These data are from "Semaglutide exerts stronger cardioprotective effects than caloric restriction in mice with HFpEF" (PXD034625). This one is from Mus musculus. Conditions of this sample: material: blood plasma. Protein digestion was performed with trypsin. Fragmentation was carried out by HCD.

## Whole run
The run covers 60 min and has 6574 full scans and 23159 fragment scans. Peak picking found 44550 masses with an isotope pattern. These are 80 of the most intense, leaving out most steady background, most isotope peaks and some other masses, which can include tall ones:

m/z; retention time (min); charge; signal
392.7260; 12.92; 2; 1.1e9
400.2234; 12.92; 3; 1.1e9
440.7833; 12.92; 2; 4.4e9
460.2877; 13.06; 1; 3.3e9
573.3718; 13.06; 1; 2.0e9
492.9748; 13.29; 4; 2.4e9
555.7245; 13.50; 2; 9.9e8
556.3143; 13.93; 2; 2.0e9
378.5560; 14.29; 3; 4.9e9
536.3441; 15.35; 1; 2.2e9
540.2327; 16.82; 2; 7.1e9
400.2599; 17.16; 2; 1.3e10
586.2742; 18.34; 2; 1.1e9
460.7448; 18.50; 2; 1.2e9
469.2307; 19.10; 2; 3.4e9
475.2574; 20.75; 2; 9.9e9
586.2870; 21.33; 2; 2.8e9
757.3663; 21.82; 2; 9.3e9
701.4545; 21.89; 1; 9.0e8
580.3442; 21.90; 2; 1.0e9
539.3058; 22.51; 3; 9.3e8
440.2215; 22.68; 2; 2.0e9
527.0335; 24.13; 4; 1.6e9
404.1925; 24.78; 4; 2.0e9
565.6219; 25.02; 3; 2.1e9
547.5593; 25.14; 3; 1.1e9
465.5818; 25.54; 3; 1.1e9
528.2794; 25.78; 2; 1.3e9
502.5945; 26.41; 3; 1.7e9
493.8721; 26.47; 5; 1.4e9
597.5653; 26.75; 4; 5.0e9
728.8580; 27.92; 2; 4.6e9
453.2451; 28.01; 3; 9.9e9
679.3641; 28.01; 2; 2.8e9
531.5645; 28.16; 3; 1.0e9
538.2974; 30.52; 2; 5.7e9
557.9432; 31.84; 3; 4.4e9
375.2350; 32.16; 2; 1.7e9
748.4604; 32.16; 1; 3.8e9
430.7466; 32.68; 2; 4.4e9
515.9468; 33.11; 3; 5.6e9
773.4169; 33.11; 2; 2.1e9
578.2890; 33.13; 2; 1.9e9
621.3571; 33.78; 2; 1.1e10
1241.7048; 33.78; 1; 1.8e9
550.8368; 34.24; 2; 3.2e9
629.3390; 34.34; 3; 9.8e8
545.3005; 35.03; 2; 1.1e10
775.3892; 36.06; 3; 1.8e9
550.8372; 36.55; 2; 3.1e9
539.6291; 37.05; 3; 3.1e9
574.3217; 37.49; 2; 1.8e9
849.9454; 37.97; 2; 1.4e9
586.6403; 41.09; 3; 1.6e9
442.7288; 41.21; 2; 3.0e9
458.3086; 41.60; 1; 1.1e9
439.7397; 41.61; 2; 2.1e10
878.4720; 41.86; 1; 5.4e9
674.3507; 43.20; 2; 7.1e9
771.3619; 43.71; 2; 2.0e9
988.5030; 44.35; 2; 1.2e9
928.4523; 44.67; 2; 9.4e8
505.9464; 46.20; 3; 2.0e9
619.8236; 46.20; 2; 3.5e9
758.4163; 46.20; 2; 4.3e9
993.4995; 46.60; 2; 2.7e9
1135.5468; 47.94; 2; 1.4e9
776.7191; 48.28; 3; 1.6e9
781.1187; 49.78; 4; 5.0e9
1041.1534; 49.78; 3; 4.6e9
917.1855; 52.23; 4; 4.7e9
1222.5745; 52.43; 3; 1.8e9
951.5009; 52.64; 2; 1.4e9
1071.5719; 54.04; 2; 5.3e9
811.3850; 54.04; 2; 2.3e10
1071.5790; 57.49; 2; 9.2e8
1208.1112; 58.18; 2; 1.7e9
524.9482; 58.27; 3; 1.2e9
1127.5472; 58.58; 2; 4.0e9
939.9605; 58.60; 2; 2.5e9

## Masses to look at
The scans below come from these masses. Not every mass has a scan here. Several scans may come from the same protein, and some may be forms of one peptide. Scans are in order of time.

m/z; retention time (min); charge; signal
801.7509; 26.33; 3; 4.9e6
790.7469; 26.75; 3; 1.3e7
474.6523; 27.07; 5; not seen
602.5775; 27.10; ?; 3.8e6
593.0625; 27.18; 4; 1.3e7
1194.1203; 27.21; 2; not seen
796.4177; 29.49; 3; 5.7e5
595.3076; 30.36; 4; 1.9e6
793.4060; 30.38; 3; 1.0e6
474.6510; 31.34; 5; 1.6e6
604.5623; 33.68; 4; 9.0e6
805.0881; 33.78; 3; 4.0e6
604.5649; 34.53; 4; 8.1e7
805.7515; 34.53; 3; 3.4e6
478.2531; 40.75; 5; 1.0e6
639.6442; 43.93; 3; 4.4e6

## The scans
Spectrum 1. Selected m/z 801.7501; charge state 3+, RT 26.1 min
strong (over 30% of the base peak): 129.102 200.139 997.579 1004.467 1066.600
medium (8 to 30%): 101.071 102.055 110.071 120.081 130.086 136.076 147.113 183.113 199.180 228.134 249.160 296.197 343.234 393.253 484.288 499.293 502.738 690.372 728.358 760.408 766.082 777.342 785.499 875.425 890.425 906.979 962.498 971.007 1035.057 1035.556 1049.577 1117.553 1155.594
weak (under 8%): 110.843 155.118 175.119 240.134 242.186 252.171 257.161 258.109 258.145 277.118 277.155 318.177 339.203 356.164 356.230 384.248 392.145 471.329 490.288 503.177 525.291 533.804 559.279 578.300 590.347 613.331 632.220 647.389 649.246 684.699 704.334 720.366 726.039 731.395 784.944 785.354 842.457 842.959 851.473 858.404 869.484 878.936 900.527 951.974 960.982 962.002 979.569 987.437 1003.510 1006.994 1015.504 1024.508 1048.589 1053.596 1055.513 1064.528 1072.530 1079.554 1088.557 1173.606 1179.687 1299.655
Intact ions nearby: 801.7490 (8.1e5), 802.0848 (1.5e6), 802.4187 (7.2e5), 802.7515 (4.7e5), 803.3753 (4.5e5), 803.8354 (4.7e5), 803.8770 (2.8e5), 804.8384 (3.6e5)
Proposed sequence: no peptide assigned

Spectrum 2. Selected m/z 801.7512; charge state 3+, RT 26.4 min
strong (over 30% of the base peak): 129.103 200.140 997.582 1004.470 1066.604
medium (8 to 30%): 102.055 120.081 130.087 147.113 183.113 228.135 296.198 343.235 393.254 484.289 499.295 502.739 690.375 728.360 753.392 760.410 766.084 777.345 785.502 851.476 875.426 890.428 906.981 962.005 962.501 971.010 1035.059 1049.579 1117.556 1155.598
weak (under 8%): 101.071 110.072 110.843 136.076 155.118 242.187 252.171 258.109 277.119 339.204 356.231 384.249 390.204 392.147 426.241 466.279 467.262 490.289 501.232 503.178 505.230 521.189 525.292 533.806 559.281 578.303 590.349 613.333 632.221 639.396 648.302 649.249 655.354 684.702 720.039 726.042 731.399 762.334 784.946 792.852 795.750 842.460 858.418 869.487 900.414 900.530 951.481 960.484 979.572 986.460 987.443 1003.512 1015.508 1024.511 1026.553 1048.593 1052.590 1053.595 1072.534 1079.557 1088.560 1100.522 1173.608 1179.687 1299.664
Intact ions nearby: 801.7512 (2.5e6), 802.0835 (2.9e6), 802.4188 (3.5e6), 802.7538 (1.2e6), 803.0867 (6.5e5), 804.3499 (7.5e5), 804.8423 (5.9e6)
Proposed sequence: not identified

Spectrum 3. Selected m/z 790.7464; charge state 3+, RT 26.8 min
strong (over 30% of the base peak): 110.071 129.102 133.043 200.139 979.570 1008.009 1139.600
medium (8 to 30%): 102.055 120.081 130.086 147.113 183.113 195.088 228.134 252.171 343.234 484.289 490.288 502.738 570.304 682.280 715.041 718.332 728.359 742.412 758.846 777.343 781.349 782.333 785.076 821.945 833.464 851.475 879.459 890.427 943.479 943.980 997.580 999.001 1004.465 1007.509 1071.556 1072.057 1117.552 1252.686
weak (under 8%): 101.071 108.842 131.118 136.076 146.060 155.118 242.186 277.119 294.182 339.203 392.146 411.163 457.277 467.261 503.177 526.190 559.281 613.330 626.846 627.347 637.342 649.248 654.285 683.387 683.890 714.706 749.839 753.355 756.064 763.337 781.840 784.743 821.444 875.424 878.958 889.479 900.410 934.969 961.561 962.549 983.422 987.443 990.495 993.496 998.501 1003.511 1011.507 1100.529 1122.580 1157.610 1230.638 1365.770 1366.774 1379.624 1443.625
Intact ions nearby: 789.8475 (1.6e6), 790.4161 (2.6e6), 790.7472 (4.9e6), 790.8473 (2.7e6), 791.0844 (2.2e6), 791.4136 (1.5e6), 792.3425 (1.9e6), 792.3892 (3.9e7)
Proposed sequence: not identified

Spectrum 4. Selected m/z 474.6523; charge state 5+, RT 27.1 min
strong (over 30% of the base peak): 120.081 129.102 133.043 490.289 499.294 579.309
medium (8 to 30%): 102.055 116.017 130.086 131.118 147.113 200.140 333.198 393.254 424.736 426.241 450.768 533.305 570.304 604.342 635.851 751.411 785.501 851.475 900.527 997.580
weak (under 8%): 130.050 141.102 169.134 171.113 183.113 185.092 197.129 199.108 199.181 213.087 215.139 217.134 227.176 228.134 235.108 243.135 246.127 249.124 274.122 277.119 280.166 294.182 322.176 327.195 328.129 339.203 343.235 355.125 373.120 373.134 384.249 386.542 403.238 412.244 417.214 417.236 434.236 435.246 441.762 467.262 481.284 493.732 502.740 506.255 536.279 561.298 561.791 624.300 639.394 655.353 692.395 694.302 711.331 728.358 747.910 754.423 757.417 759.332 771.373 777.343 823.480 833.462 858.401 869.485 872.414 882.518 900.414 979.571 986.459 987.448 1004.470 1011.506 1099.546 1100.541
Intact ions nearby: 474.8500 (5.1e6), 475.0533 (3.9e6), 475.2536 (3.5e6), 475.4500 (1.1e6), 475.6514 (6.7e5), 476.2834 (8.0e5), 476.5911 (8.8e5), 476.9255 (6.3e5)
Proposed sequence: NLKQEDFE(-h2o)LLC(cam)PDGTRKPVK
Assignment confidence: very likely
Assigned peaks:
- immonium E, 102.06
- immonium F, 120.08
- y1-H2O, 129.10
- y1-NH3, 130.09
- immonium C(cam), 133.04
- y1, 147.11
- internal PV-CO, 169.13
- internal PD-CO, 185.09
- internal PV, 197.13
- internal LL-CO, 199.18
- a2, 200.14
- internal PD, 213.09
- internal LL, 227.18
- b2, 228.13
- internal LC(cam)-CO, 246.13
- internal LC(cam), 274.12
- y9+++, 333.20
- b3-NH3, 339.20
- y3, 343.24
- internal QED-H2O, 355.13
- internal C(cam)PD, 373.12
- internal QED, 373.13
- y7-H2O++, 384.25
- y10+++, 386.54
- y7++, 393.25
- y8-H2O++, 441.76
- y8++, 450.77
- b4-NH3, 467.26
- y9-H2O++, 490.29
- b8++, 493.73
- y9++, 499.29
- y10-H2O++, 570.30
- y10++, 579.31
- y11++, 635.85
- internal PDGTRK, 655.35
- y12++, 692.40
- b6-NH3, 711.33
- b6, 728.36
- y13++, 747.91
- y7, 785.50
- b7-NH3, 858.40
- y8-H2O, 882.52
- y8, 900.53
- y9-H2O, 979.57
- b8, 986.46
- y9, 997.58
- b9, 1099.55
- b9 isotope, 1100.54

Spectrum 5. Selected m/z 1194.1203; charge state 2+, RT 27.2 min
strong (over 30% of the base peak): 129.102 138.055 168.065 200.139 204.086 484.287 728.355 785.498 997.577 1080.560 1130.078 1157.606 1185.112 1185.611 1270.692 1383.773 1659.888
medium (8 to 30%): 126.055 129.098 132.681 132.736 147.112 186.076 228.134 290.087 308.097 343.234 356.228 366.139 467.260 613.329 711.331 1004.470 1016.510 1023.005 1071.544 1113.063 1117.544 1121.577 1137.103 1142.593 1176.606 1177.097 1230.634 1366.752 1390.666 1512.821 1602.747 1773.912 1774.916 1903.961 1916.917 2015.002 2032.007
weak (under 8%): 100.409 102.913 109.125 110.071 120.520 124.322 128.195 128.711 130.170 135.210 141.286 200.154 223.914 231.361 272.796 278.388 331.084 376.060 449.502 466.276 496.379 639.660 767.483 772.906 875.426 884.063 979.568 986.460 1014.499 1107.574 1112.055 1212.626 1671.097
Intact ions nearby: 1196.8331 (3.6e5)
Against scan 4, the neutral mass is about 18.00 Da heavier. Shared peaks include that scan's b2, b6, y1, y3, y7 and y9. Shifted by that mass: that scan's b8 to 1004.47, b9 to 1117.54.
Proposed sequence: NLKQEDFELLC(cam)PDGTRKPVK
Assignment confidence: near certain
Assigned peaks:
- y1-H2O, 129.10
- y1, 147.11
- a2, 200.14
- b2, 228.13
- y3, 343.23
- b3, 356.23
- b4-H2O, 466.28
- b4-NH3, 467.26
- b4, 484.29
- b5, 613.33
- b6-NH3, 711.33
- b6, 728.36
- y7-H2O, 767.48
- y7, 785.50
- b7, 875.43
- y9-H2O, 979.57
- b8-H2O, 986.46
- y9, 997.58
- b8, 1004.47
- b17-NH3++, 1014.50
- y17++, 1016.51
- b17++, 1023.01
- b18++, 1071.54
- y18++, 1080.56
- b19-H2O++, 1112.06
- b9, 1117.54
- y19++, 1137.10
- y10, 1157.61
- parent-H2O++, 1185.11
- parent-NH3++, 1185.61
- b10-H2O, 1212.63
- b10, 1230.63
- y11, 1270.69
- y12-NH3, 1366.75
- y12, 1383.77
- b11, 1390.67
- y13, 1512.82
- b13, 1602.75
- y14, 1659.89
- y15, 1774.92
- y16, 1903.96
- b16, 1916.92
- y17-NH3, 2015.00
- y17, 2032.01

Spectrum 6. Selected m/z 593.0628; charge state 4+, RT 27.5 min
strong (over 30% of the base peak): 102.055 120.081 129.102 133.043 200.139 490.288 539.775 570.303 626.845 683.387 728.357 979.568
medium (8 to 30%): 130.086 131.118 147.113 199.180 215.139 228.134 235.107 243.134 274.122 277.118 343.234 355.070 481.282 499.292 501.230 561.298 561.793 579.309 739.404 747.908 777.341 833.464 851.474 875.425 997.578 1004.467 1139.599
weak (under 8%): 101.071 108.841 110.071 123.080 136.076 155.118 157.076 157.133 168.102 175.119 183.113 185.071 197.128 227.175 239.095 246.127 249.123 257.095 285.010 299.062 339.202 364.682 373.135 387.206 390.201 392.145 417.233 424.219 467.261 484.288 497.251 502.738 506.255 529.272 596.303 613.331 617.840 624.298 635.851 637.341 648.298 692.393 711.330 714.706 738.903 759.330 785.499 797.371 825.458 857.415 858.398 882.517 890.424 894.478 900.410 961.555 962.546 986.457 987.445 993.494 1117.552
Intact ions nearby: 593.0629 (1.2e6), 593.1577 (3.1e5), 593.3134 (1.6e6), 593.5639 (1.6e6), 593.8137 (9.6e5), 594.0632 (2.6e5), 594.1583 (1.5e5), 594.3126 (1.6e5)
Proposed sequence: unassigned

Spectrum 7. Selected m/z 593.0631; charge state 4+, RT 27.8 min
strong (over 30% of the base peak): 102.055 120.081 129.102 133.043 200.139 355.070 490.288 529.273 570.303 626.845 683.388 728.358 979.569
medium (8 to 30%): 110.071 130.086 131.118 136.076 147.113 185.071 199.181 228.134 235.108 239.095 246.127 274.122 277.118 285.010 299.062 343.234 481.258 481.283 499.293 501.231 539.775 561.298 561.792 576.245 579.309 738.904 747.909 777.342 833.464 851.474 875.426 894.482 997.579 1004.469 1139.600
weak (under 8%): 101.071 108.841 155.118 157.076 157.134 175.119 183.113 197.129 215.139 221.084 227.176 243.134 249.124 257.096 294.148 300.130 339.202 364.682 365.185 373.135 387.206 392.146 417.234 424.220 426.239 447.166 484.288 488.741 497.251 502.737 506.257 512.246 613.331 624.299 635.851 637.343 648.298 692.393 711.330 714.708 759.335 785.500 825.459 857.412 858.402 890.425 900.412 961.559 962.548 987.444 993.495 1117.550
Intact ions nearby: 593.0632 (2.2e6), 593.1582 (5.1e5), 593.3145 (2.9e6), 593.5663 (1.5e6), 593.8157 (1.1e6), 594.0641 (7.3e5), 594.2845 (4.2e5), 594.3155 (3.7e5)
Proposed sequence: no peptide assigned

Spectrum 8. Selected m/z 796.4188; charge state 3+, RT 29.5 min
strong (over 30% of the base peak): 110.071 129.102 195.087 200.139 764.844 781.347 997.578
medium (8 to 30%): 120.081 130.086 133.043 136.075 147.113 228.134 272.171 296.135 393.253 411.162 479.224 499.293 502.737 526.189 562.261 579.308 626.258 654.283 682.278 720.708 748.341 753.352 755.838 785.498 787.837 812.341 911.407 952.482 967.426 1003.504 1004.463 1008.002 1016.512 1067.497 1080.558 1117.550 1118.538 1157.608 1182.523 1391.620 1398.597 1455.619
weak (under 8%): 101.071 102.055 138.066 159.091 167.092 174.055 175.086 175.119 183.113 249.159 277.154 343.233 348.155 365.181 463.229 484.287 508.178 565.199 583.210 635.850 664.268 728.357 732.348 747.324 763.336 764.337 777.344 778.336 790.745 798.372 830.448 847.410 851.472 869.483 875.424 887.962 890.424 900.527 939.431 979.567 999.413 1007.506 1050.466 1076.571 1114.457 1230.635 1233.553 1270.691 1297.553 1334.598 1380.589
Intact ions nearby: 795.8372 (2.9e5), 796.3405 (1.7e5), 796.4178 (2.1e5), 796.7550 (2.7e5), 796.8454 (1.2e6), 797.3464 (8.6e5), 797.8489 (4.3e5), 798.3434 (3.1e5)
Same neutral mass as scan 5, at another charge, but 2 min later. The peaks in common include scan 5's y1, y3, y7, y9, y10, y11, y17++ and y18++.
Proposed sequence: NLKQEDFELLC(cam)PDGTRKPVK
Assignment confidence: near certain
Assigned peaks:
- immonium Q, 101.07
- immonium E, 102.06
- immonium F, 120.08
- y1-H2O, 129.10
- y1-NH3, 130.09
- immonium C(cam), 133.04
- y1, 147.11
- a2, 200.14
- b2, 228.13
- y3, 343.23
- y7++, 393.25
- b4, 484.29
- y9++, 499.29
- b8++, 502.74
- y10++, 579.31
- y11++, 635.85
- y18+++, 720.71
- b6, 728.36
- y7, 785.50
- parent-NH3+++, 790.75
- y14++, 830.45
- b7, 875.42
- y15++, 887.96
- y8, 900.53
- y16++, 952.48
- y9-H2O, 979.57
- y9, 997.58
- b8, 1004.46
- y17-H2O++, 1007.51
- y17-NH3++, 1008.00
- y17++, 1016.51
- y18++, 1080.56
- b9, 1117.55
- y10, 1157.61
- b10, 1230.64
- y11, 1270.69

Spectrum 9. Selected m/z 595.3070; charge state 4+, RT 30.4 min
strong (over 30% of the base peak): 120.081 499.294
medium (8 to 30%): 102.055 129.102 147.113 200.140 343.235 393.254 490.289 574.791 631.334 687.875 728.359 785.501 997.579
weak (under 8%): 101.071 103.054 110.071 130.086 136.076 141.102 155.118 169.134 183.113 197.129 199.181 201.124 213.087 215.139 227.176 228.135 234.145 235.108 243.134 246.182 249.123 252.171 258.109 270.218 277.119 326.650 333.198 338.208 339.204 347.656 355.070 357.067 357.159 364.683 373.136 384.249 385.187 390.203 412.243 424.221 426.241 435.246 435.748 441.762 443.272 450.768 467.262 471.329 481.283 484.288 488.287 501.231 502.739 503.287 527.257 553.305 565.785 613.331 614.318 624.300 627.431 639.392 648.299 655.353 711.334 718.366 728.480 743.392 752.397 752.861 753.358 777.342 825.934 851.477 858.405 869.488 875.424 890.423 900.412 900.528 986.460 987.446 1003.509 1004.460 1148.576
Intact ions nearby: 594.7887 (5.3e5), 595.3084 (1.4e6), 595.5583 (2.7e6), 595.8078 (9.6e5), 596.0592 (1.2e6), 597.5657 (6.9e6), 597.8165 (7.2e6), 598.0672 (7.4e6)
Against scan 5, the neutral mass is about 9.03 Da lighter. Shared peaks include scan 5's b4, b5, b6, b7, y1, y3, y7 and y9. Shifted by that mass: that scan's y10 to 1148.58.
Proposed sequence: NLKQEDFELLC(triox)PDGTRKPVK
Assignment confidence: very likely
Assigned peaks:
- immonium Q, 101.07
- immonium E, 102.06
- immonium F, 120.08
- y1-H2O, 129.10
- y1-NH3, 130.09
- y1, 147.11
- internal PV-CO, 169.13
- internal PV, 197.13
- internal LL-CO, 199.18
- a2, 200.14
- internal PD, 213.09
- internal EL-CO, 215.14
- internal LL, 227.18
- b2, 228.14
- internal EL, 243.13
- y2, 246.18
- internal FE-CO, 249.12
- internal QE, 258.11
- internal FE, 277.12
- y9+++, 333.20
- b3-NH3, 339.20
- y3, 343.24
- b6++, 364.68
- internal QED, 373.14
- y7-H2O++, 384.25
- internal FEL, 390.20
- y7++, 393.25
- y8-H2O++, 441.76
- internal GTRK, 443.27
- y8++, 450.77
- b4-NH3, 467.26
- y4, 471.33
- b4, 484.29
- y9-H2O++, 490.29
- y9++, 499.29
- internal KQED, 501.23
- b8++, 502.74
- internal FELL, 503.29
- internal PDGTR, 527.26
- y10-H2O++, 565.79
- y10++, 574.79
- b5, 613.33
- y5, 627.43
- y11++, 631.33
- internal PDGTRK, 655.35
- y12++, 687.88
- b6-NH3, 711.33
- b6, 728.36
- y6, 728.48
- y13-H2O++, 743.39
- y13++, 752.40
- y7, 785.50
- y14++, 825.93
- b7-NH3, 858.41
- b7, 875.42
- y8, 900.53
- b8-H2O, 986.46
- b8-NH3, 987.45
- y9, 997.58
- y10, 1148.58

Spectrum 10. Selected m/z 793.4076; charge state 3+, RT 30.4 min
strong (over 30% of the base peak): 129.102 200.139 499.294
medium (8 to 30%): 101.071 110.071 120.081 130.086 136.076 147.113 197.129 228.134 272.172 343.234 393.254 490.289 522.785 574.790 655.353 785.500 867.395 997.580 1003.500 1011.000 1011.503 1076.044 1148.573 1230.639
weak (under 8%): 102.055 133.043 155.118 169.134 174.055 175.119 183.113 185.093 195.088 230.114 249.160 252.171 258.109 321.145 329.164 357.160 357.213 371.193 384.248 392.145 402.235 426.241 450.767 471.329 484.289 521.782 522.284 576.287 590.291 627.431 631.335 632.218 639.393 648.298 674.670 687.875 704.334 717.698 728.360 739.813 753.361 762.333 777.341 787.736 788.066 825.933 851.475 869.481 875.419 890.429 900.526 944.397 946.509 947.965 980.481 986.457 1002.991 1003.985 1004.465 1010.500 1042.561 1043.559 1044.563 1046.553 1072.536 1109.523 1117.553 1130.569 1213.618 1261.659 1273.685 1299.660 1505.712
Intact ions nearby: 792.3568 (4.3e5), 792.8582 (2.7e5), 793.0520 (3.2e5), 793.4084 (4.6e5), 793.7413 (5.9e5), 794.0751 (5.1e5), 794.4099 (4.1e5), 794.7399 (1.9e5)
The same neutral mass as scan 9, at another charge and at about the same time. Recurring here: that scan's y8++, y9, y9++, y10, y10++, y11++, y12++ and y14++.
Proposed sequence: NLKQEDFELLC(triox)PDGTRKPVK
Assignment confidence: very likely
Assigned peaks:
- immonium Q, 101.07
- immonium E, 102.06
- immonium F, 120.08
- y1-H2O, 129.10
- y1-NH3, 130.09
- y1, 147.11
- internal PV-CO, 169.13
- internal PV, 197.13
- a2, 200.14
- b2, 228.13
- internal QE-CO, 230.11
- internal QE, 258.11
- y3, 343.23
- y7-H2O++, 384.25
- internal EDF, 392.15
- y7++, 393.25
- y8++, 450.77
- y4, 471.33
- b4, 484.29
- y9-H2O++, 490.29
- y9++, 499.29
- y10++, 574.79
- y5, 627.43
- y11++, 631.34
- internal PDGTRK, 655.35
- y12++, 687.88
- y18+++, 717.70
- b6, 728.36
- y7, 785.50
- parent-NH3+++, 787.74
- parent-NH3+++ isotope, 788.07
- y14++, 825.93
- b15-H2O++, 867.40
- b7, 875.42
- y8, 900.53
- y16++, 947.97
- b8-H2O, 986.46
- y9, 997.58
- y17-H2O++, 1002.99
- b8, 1004.47
- y18++, 1076.04
- b9, 1117.55
- y10-H2O, 1130.57
- y10, 1148.57
- b10-NH3, 1213.62
- b10, 1230.64
- y11, 1261.66

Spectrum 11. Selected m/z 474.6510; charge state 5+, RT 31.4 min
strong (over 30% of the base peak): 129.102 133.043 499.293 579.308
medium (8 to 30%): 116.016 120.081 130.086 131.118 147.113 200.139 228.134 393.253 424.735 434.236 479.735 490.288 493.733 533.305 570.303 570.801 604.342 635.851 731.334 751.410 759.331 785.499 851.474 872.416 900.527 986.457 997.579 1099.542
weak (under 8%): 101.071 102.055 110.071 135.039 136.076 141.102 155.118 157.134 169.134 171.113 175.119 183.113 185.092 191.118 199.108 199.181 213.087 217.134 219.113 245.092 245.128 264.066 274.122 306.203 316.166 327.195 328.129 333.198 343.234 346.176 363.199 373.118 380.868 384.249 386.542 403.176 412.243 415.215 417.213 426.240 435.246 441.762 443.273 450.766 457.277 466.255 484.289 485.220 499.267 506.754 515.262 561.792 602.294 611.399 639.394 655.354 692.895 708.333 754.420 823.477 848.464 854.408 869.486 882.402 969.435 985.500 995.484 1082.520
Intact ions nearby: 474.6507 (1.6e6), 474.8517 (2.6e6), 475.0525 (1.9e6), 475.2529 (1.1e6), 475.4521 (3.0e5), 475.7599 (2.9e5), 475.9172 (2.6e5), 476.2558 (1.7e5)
The same precursor as scan 4, but 4 min later. A modification may sit on another residue here, which would move the fragments between the two sites. Shared peaks include that scan's y8, y8++, y9, y9++, y9+++, y10++, y10+++ and y11++.
Proposed sequence: NLKQED(-h2o)FELLC(cam)PDGTRKPVK
Assignment confidence: toss-up
Runners-up: NLKQEDFE(-h2o)LLC(cam)PDGTRKPVK (long shot); NLKQE(-h2o)DFELLC(cam)PDGTRKPVK (long shot)
The site of the modification is ambiguous.
Assigned peaks (first sequence):
- immonium Q, 101.07
- immonium E, 102.06
- immonium F, 120.08
- y1-H2O, 129.10
- y1-NH3, 130.09
- immonium C(cam), 133.04
- y1, 147.11
- internal PD-CO, 185.09
- a2, 200.14
- internal PD, 213.09
- b2, 228.13
- internal D(-h2o)F, 245.09
- internal LC(cam), 274.12
- y9+++, 333.20
- y3, 343.23
- internal C(cam)PD, 373.12
- y7-H2O++, 384.25
- y10+++, 386.54
- y7++, 393.25
- y8-H2O++, 441.76
- internal GTRK, 443.27
- y8++, 450.77
- b4, 484.29
- b8-NH3++, 485.22
- y9-H2O++, 490.29
- b8++, 493.73
- y9++, 499.29
- y10-H2O++, 570.30
- y10-NH3++, 570.80
- y10++, 579.31
- y11++, 635.85
- internal PDGTRK, 655.35
- y7, 785.50
- y8, 900.53
- b8-NH3, 969.44
- b8, 986.46
- y9, 997.58
- b9-NH3, 1082.52
- b9, 1099.54

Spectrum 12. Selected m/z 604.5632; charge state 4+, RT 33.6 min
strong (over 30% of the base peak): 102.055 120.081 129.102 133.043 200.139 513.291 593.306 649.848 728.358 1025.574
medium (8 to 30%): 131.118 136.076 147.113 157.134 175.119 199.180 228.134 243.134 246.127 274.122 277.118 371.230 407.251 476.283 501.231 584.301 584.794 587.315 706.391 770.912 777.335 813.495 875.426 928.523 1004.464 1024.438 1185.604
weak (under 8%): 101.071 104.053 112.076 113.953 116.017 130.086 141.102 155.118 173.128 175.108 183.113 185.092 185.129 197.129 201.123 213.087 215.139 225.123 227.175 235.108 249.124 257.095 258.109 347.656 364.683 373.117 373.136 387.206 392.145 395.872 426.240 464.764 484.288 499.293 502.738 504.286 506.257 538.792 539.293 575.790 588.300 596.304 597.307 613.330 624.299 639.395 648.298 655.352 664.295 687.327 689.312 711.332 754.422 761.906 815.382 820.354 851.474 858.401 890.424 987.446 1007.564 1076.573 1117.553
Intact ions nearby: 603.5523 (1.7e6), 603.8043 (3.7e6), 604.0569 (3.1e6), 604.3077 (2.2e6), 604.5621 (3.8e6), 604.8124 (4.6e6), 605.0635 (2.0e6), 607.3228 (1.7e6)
Relative to scan 8, the neutral mass is about 27.99 Da heavier. Shared peaks include that scan's b2, b4, b6, b7, b8, b8++, b9 and y1. Shifted by that mass, divided by the ion's charge: scan 8's y7 to 813.50, y7++ to 407.25, y8 to 928.52, y9 to 1025.57, y9++ to 513.29.
Proposed sequence: NLKQEDFELLC(cam)PDGTRK(fo)PVK
Assignment confidence: likely
Runners-up: NLKQEDFELLC(cam)PDGT(fo)RKPVK (long shot)
The site of the modification is ambiguous.
Assigned peaks (first sequence):
- immonium Q, 101.07
- immonium E, 102.06
- immonium F, 120.08
- y1-H2O, 129.10
- y1-NH3, 130.09
- immonium C(cam), 133.04
- y1, 147.11
- internal PD-CO, 185.09
- internal PV, 197.13
- internal LL-CO, 199.18
- a2, 200.14
- internal PD, 213.09
- internal EL-CO, 215.14
- internal EL-H2O, 225.12
- internal LL, 227.18
- b2, 228.13
- internal EL, 243.13
- internal LC(cam)-CO, 246.13
- internal FE-CO, 249.12
- internal QE, 258.11
- internal LC(cam), 274.12
- internal FE, 277.12
- b6++, 364.68
- internal C(cam)PD, 373.12
- internal QED, 373.14
- internal LLC(cam), 387.21
- internal EDF, 392.15
- y10+++, 395.87
- y7++, 407.25
- y8++, 464.76
- b4, 484.29
- internal KQED, 501.23
- b8++, 502.74
- y9-H2O++, 504.29
- y9++, 513.29
- y10-H2O++, 584.30
- y10-NH3++, 584.79
- y10++, 593.31
- b5-NH3, 596.30
- b5, 613.33
- y11++, 649.85
- b11-NH3++, 687.33
- y12++, 706.39
- b6-NH3, 711.33
- b6, 728.36
- y13-H2O++, 761.91
- y13++, 770.91
- y7, 813.50
- b7-NH3, 858.40
- b7, 875.43
- y8, 928.52
- b8-NH3, 987.45
- b8, 1004.46
- y9-H2O, 1007.56
- y9, 1025.57
- b9, 1117.55
- y10, 1185.60

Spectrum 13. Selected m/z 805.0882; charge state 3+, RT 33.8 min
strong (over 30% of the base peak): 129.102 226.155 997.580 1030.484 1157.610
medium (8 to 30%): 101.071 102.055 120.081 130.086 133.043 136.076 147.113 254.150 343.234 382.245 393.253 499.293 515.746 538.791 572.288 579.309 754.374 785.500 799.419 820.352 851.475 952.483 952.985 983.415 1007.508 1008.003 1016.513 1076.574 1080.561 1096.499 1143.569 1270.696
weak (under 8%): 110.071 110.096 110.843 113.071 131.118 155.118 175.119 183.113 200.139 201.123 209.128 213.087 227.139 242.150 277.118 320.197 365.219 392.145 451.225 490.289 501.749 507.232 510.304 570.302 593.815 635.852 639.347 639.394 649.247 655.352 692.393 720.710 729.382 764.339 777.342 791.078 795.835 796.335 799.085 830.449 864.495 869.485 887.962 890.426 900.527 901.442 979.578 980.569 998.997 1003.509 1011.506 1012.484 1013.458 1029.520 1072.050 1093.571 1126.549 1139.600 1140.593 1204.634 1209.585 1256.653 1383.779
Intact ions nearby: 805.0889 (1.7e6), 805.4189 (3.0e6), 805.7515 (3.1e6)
Against scan 8, this peptide measures about 26.01 Da heavier. Recurring here: that scan's y11, y11++, y14++, y15++, y16++, y17++, y18++ and y18+++. Shifted by that mass: scan 8's b2 to 254.15, b4 to 510.30, b6 to 754.37, b7 to 901.44, b8 to 1030.48.
Proposed sequence: (+26)-NLKQEDFELLC(cam)PDGTRKPVK
Assignment confidence: likely
Assigned peaks:
- immonium Q, 101.07
- immonium E, 102.06
- a1, 113.07
- immonium F, 120.08
- y1-H2O, 129.10
- y1-NH3, 130.09
- immonium C(cam), 133.04
- y1, 147.11
- b3-NH3++, 183.11
- internal PD, 213.09
- a2, 226.16
- b2, 254.15
- internal FE, 277.12
- y3, 343.23
- b3-NH3, 365.22
- b3, 382.25
- internal EDF, 392.15
- y7++, 393.25
- b7++, 451.23
- y9-H2O++, 490.29
- y9++, 499.29
- b8-NH3++, 507.23
- b4, 510.30
- b8++, 515.75
- y10-H2O++, 570.30
- b9++, 572.29
- y10++, 579.31
- y11++, 635.85
- b5, 639.35
- internal PDGTRK, 655.35
- y12++, 692.39
- y18+++, 720.71
- b6, 754.37
- y7, 785.50
- parent-H2O+++, 799.09
- parent-NH3+++, 799.42
- y14++, 830.45
- y15++, 887.96
- y8, 900.53
- b7, 901.44
- y16++, 952.48
- y16++ isotope, 952.99
- y9-H2O, 979.58
- y9, 997.58
- y17-H2O++, 1007.51
- y17-NH3++, 1008.00
- b8-NH3, 1013.46
- y17++, 1016.51
- b8, 1030.48
- y18-NH3++, 1072.05
- y18++, 1080.56
- b9-NH3, 1126.55
- y10-H2O, 1139.60
- y10-NH3, 1140.59
- b9, 1143.57
- y10, 1157.61
- b10, 1256.65
- y11, 1270.70
- y12, 1383.78

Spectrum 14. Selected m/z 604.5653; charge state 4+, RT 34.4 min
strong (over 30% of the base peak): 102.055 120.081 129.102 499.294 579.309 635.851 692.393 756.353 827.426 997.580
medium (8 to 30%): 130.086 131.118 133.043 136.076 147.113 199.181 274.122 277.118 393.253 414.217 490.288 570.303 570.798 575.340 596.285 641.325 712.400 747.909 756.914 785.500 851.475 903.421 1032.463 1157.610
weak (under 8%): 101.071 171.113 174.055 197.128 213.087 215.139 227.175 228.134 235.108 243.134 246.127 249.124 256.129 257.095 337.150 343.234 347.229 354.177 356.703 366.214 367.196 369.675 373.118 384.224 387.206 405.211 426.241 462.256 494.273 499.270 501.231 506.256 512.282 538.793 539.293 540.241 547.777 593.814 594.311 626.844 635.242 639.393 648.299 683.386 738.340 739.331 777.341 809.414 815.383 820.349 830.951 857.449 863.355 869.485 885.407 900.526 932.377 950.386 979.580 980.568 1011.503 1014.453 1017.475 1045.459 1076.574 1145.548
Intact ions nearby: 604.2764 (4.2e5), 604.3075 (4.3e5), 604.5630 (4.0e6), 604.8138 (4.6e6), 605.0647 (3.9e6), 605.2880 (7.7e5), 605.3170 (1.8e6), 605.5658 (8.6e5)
Against scan 8, the neutral mass is about 28.00 Da heavier. The peaks in common include that scan's y7, y7++, y8, y9, y9++, y10, y10++ and y11++. Moved by the same mass: that scan's b2 to 256.13, b4 to 512.28, b6 to 756.35, b7 to 903.42, b8 to 1032.46.
Proposed sequence: (fo)-NLKQEDFELLC(cam)PDGTRKPVK
Assignment confidence: very likely
Assigned peaks:
- immonium Q, 101.07
- immonium E, 102.06
- immonium F, 120.08
- y1-H2O, 129.10
- y1-NH3, 130.09
- immonium C(cam), 133.04
- y1, 147.11
- internal PV, 197.13
- internal LL-CO, 199.18
- internal PD, 213.09
- internal EL-CO, 215.14
- internal LL, 227.18
- a2, 228.13
- internal EL, 243.13
- internal LC(cam)-CO, 246.13
- internal FE-CO, 249.12
- b2, 256.13
- internal LC(cam), 274.12
- internal FE, 277.12
- y3, 343.23
- b3-H2O, 366.21
- b3-NH3, 367.20
- b6-H2O++, 369.68
- internal C(cam)PD, 373.12
- b3, 384.22
- internal LLC(cam), 387.21
- y7++, 393.25
- y9-H2O++, 490.29
- b4-H2O, 494.27
- y9++, 499.29
- internal KQED, 501.23
- b4, 512.28
- y10-H2O++, 570.30
- y10-NH3++, 570.80
- y10++, 579.31
- y11-H2O++, 626.84
- y11++, 635.85
- b5, 641.33
- y12-H2O++, 683.39
- y12++, 692.39
- b6-H2O, 738.34
- b6-NH3, 739.33
- y13-H2O++, 747.91
- b6, 756.35
- y13++, 756.91
- y7, 785.50
- b7-H2O, 885.41
- y8, 900.53
- b7, 903.42
- y9, 997.58
- b8-H2O, 1014.45
- b8, 1032.46
- b9, 1145.55
- y10, 1157.61

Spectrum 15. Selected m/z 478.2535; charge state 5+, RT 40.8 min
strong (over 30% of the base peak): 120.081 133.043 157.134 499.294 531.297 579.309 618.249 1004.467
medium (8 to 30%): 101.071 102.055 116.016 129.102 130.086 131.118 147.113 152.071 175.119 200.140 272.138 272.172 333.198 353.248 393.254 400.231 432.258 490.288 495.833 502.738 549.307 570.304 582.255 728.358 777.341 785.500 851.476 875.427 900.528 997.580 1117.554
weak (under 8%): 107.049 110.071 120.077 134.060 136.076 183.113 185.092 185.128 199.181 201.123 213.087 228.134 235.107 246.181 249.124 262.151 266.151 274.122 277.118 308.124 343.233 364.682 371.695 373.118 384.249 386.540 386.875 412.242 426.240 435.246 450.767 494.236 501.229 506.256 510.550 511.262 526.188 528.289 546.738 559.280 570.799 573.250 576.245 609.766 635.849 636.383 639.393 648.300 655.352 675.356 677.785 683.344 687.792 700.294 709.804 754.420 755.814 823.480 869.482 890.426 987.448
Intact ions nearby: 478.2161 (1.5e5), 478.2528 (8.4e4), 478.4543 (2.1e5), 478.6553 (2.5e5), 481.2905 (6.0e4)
The same neutral mass as scan 8, at another charge, but 11 min later. Recurring here: that scan's y3, y7, y7++, y8, y9, y9++, y10++ and y11++.
Proposed sequence: NLKQEDFELLC(cam)PDGTRKPVK
Assignment confidence: near certain
Assigned peaks:
- immonium Q, 101.07
- immonium E, 102.06
- immonium F, 120.08
- y1-H2O, 129.10
- y1-NH3, 130.09
- immonium C(cam), 133.04
- y1, 147.11
- internal PD-CO, 185.09
- a2, 200.14
- internal PD, 213.09
- b2, 228.13
- y2, 246.18
- internal FE-CO, 249.12
- internal LC(cam), 274.12
- internal FE, 277.12
- y9+++, 333.20
- y3, 343.23
- b6++, 364.68
- internal C(cam)PD, 373.12
- y7-H2O++, 384.25
- y10+++, 386.54
- y10+++ isotope, 386.88
- y7++, 393.25
- y8++, 450.77
- y9-H2O++, 490.29
- y9++, 499.29
- internal KQED, 501.23
- b8++, 502.74
- b9++, 559.28
- y10-H2O++, 570.30
- y10-NH3++, 570.80
- y10++, 579.31
- y11++, 635.85
- internal PDGTRK, 655.35
- b6, 728.36
- y7, 785.50
- b7, 875.43
- y8, 900.53
- b8-NH3, 987.45
- y9, 997.58
- b8, 1004.47
- b9, 1117.55

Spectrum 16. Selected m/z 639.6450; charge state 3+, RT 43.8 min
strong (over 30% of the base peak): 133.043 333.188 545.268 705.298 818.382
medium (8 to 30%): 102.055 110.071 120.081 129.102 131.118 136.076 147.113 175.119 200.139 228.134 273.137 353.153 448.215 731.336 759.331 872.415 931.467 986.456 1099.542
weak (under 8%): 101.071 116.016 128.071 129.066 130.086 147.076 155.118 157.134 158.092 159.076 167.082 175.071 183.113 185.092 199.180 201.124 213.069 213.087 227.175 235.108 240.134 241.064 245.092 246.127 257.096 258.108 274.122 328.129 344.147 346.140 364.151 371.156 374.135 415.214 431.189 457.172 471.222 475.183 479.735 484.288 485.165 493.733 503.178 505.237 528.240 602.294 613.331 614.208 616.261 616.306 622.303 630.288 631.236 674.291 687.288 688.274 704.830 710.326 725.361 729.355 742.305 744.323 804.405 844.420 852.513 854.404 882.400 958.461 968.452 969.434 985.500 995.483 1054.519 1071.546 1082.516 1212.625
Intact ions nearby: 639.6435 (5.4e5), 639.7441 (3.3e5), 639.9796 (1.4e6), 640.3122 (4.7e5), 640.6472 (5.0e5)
Compared with scan 4, this peptide measures about 452.31 Da lighter. Recurring here: scan 4's b2, b8, b8++ and b9. Shifted by that mass, divided by the ion's charge: scan 4's y7 to 333.19 (y3 here), y8 to 448.22 (y4 here), y9 to 545.27 (y5 here), y9++ to 273.14 (y5++ here), y10++ to 353.15 (y6++ here).
Proposed sequence: NLKQED(-h2o)FELLC(cam)PDGTR
Assignment confidence: likely
Runners-up: NLKQEDFE(-h2o)LLC(cam)PDGTR (long shot)
The site of the modification is ambiguous.
Assigned peaks (first sequence):
- immonium Q, 101.07
- immonium E, 102.06
- immonium F, 120.08
- immonium C(cam), 133.04
- y1-NH3, 158.09
- internal GT, 159.08
- y1, 175.12
- internal PD-CO, 185.09
- internal LL-CO, 199.18
- a2, 200.14
- internal PD, 213.09
- internal LL, 227.18
- b2, 228.13
- internal D(-h2o)F, 245.09
- internal LC(cam)-CO, 246.13
- internal QE, 258.11
- y5++, 273.14
- internal LC(cam), 274.12
- y3, 333.19
- y6-H2O++, 344.15
- y6++, 353.15
- internal PDGT, 371.16
- internal ED(-h2o)F, 374.14
- y4-NH3, 431.19
- y4, 448.22
- b4, 484.29
- b8++, 493.73
- internal ED(-h2o)FE, 503.18
- y5-NH3, 528.24
- y5, 545.27
- b5, 613.33
- y6-H2O, 687.29
- y6-NH3, 688.27
- y6, 705.30
- y7, 818.38
- y8, 931.47
- a8, 958.46
- b8-H2O, 968.45
- b8-NH3, 969.43
- b8, 986.46
- a9, 1071.55
- b9-NH3, 1082.52
- b9, 1099.54
- b10, 1212.63

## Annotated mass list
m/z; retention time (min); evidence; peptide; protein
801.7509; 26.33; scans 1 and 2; unassigned; -
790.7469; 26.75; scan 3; unassigned; -
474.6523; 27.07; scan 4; NLKQEDFE(-h2o)LLC(cam)PDGTRKPVK; Tf
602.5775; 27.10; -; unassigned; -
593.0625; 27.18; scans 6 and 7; unassigned; -
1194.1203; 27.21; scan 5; NLKQEDFELLC(cam)PDGTRKPVK; Tf
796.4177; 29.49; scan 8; NLKQEDFELLC(cam)PDGTRKPVK; Tf
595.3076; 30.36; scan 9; NLKQEDFELLC(triox)PDGTRKPVK; Tf
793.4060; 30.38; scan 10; NLKQEDFELLC(triox)PDGTRKPVK; Tf
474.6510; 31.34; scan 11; NLKQED(-h2o)FELLC(cam)PDGTRKPVK (site uncertain); Tf
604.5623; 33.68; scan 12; NLKQEDFELLC(cam)PDGTRK(fo)PVK (site uncertain); Tf
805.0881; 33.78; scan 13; (+26)-NLKQEDFELLC(cam)PDGTRKPVK (uncertain); Tf, if the peptide is right
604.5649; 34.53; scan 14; (fo)-NLKQEDFELLC(cam)PDGTRKPVK; Tf
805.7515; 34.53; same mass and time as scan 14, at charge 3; (fo)-NLKQEDFELLC(cam)PDGTRKPVK; Tf
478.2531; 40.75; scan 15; NLKQEDFELLC(cam)PDGTRKPVK; Tf
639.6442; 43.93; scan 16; NLKQED(-h2o)FELLC(cam)PDGTR (site uncertain); Tf

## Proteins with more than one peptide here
- Scans 4, 5, 8, 9, 10, 11, 12, 14, 15 and 16: 2 peptides of Serotransferrin (Tf, Q921I1). These scans cover residues 573-592 of its 697 residues. Scan 13 may belong here too.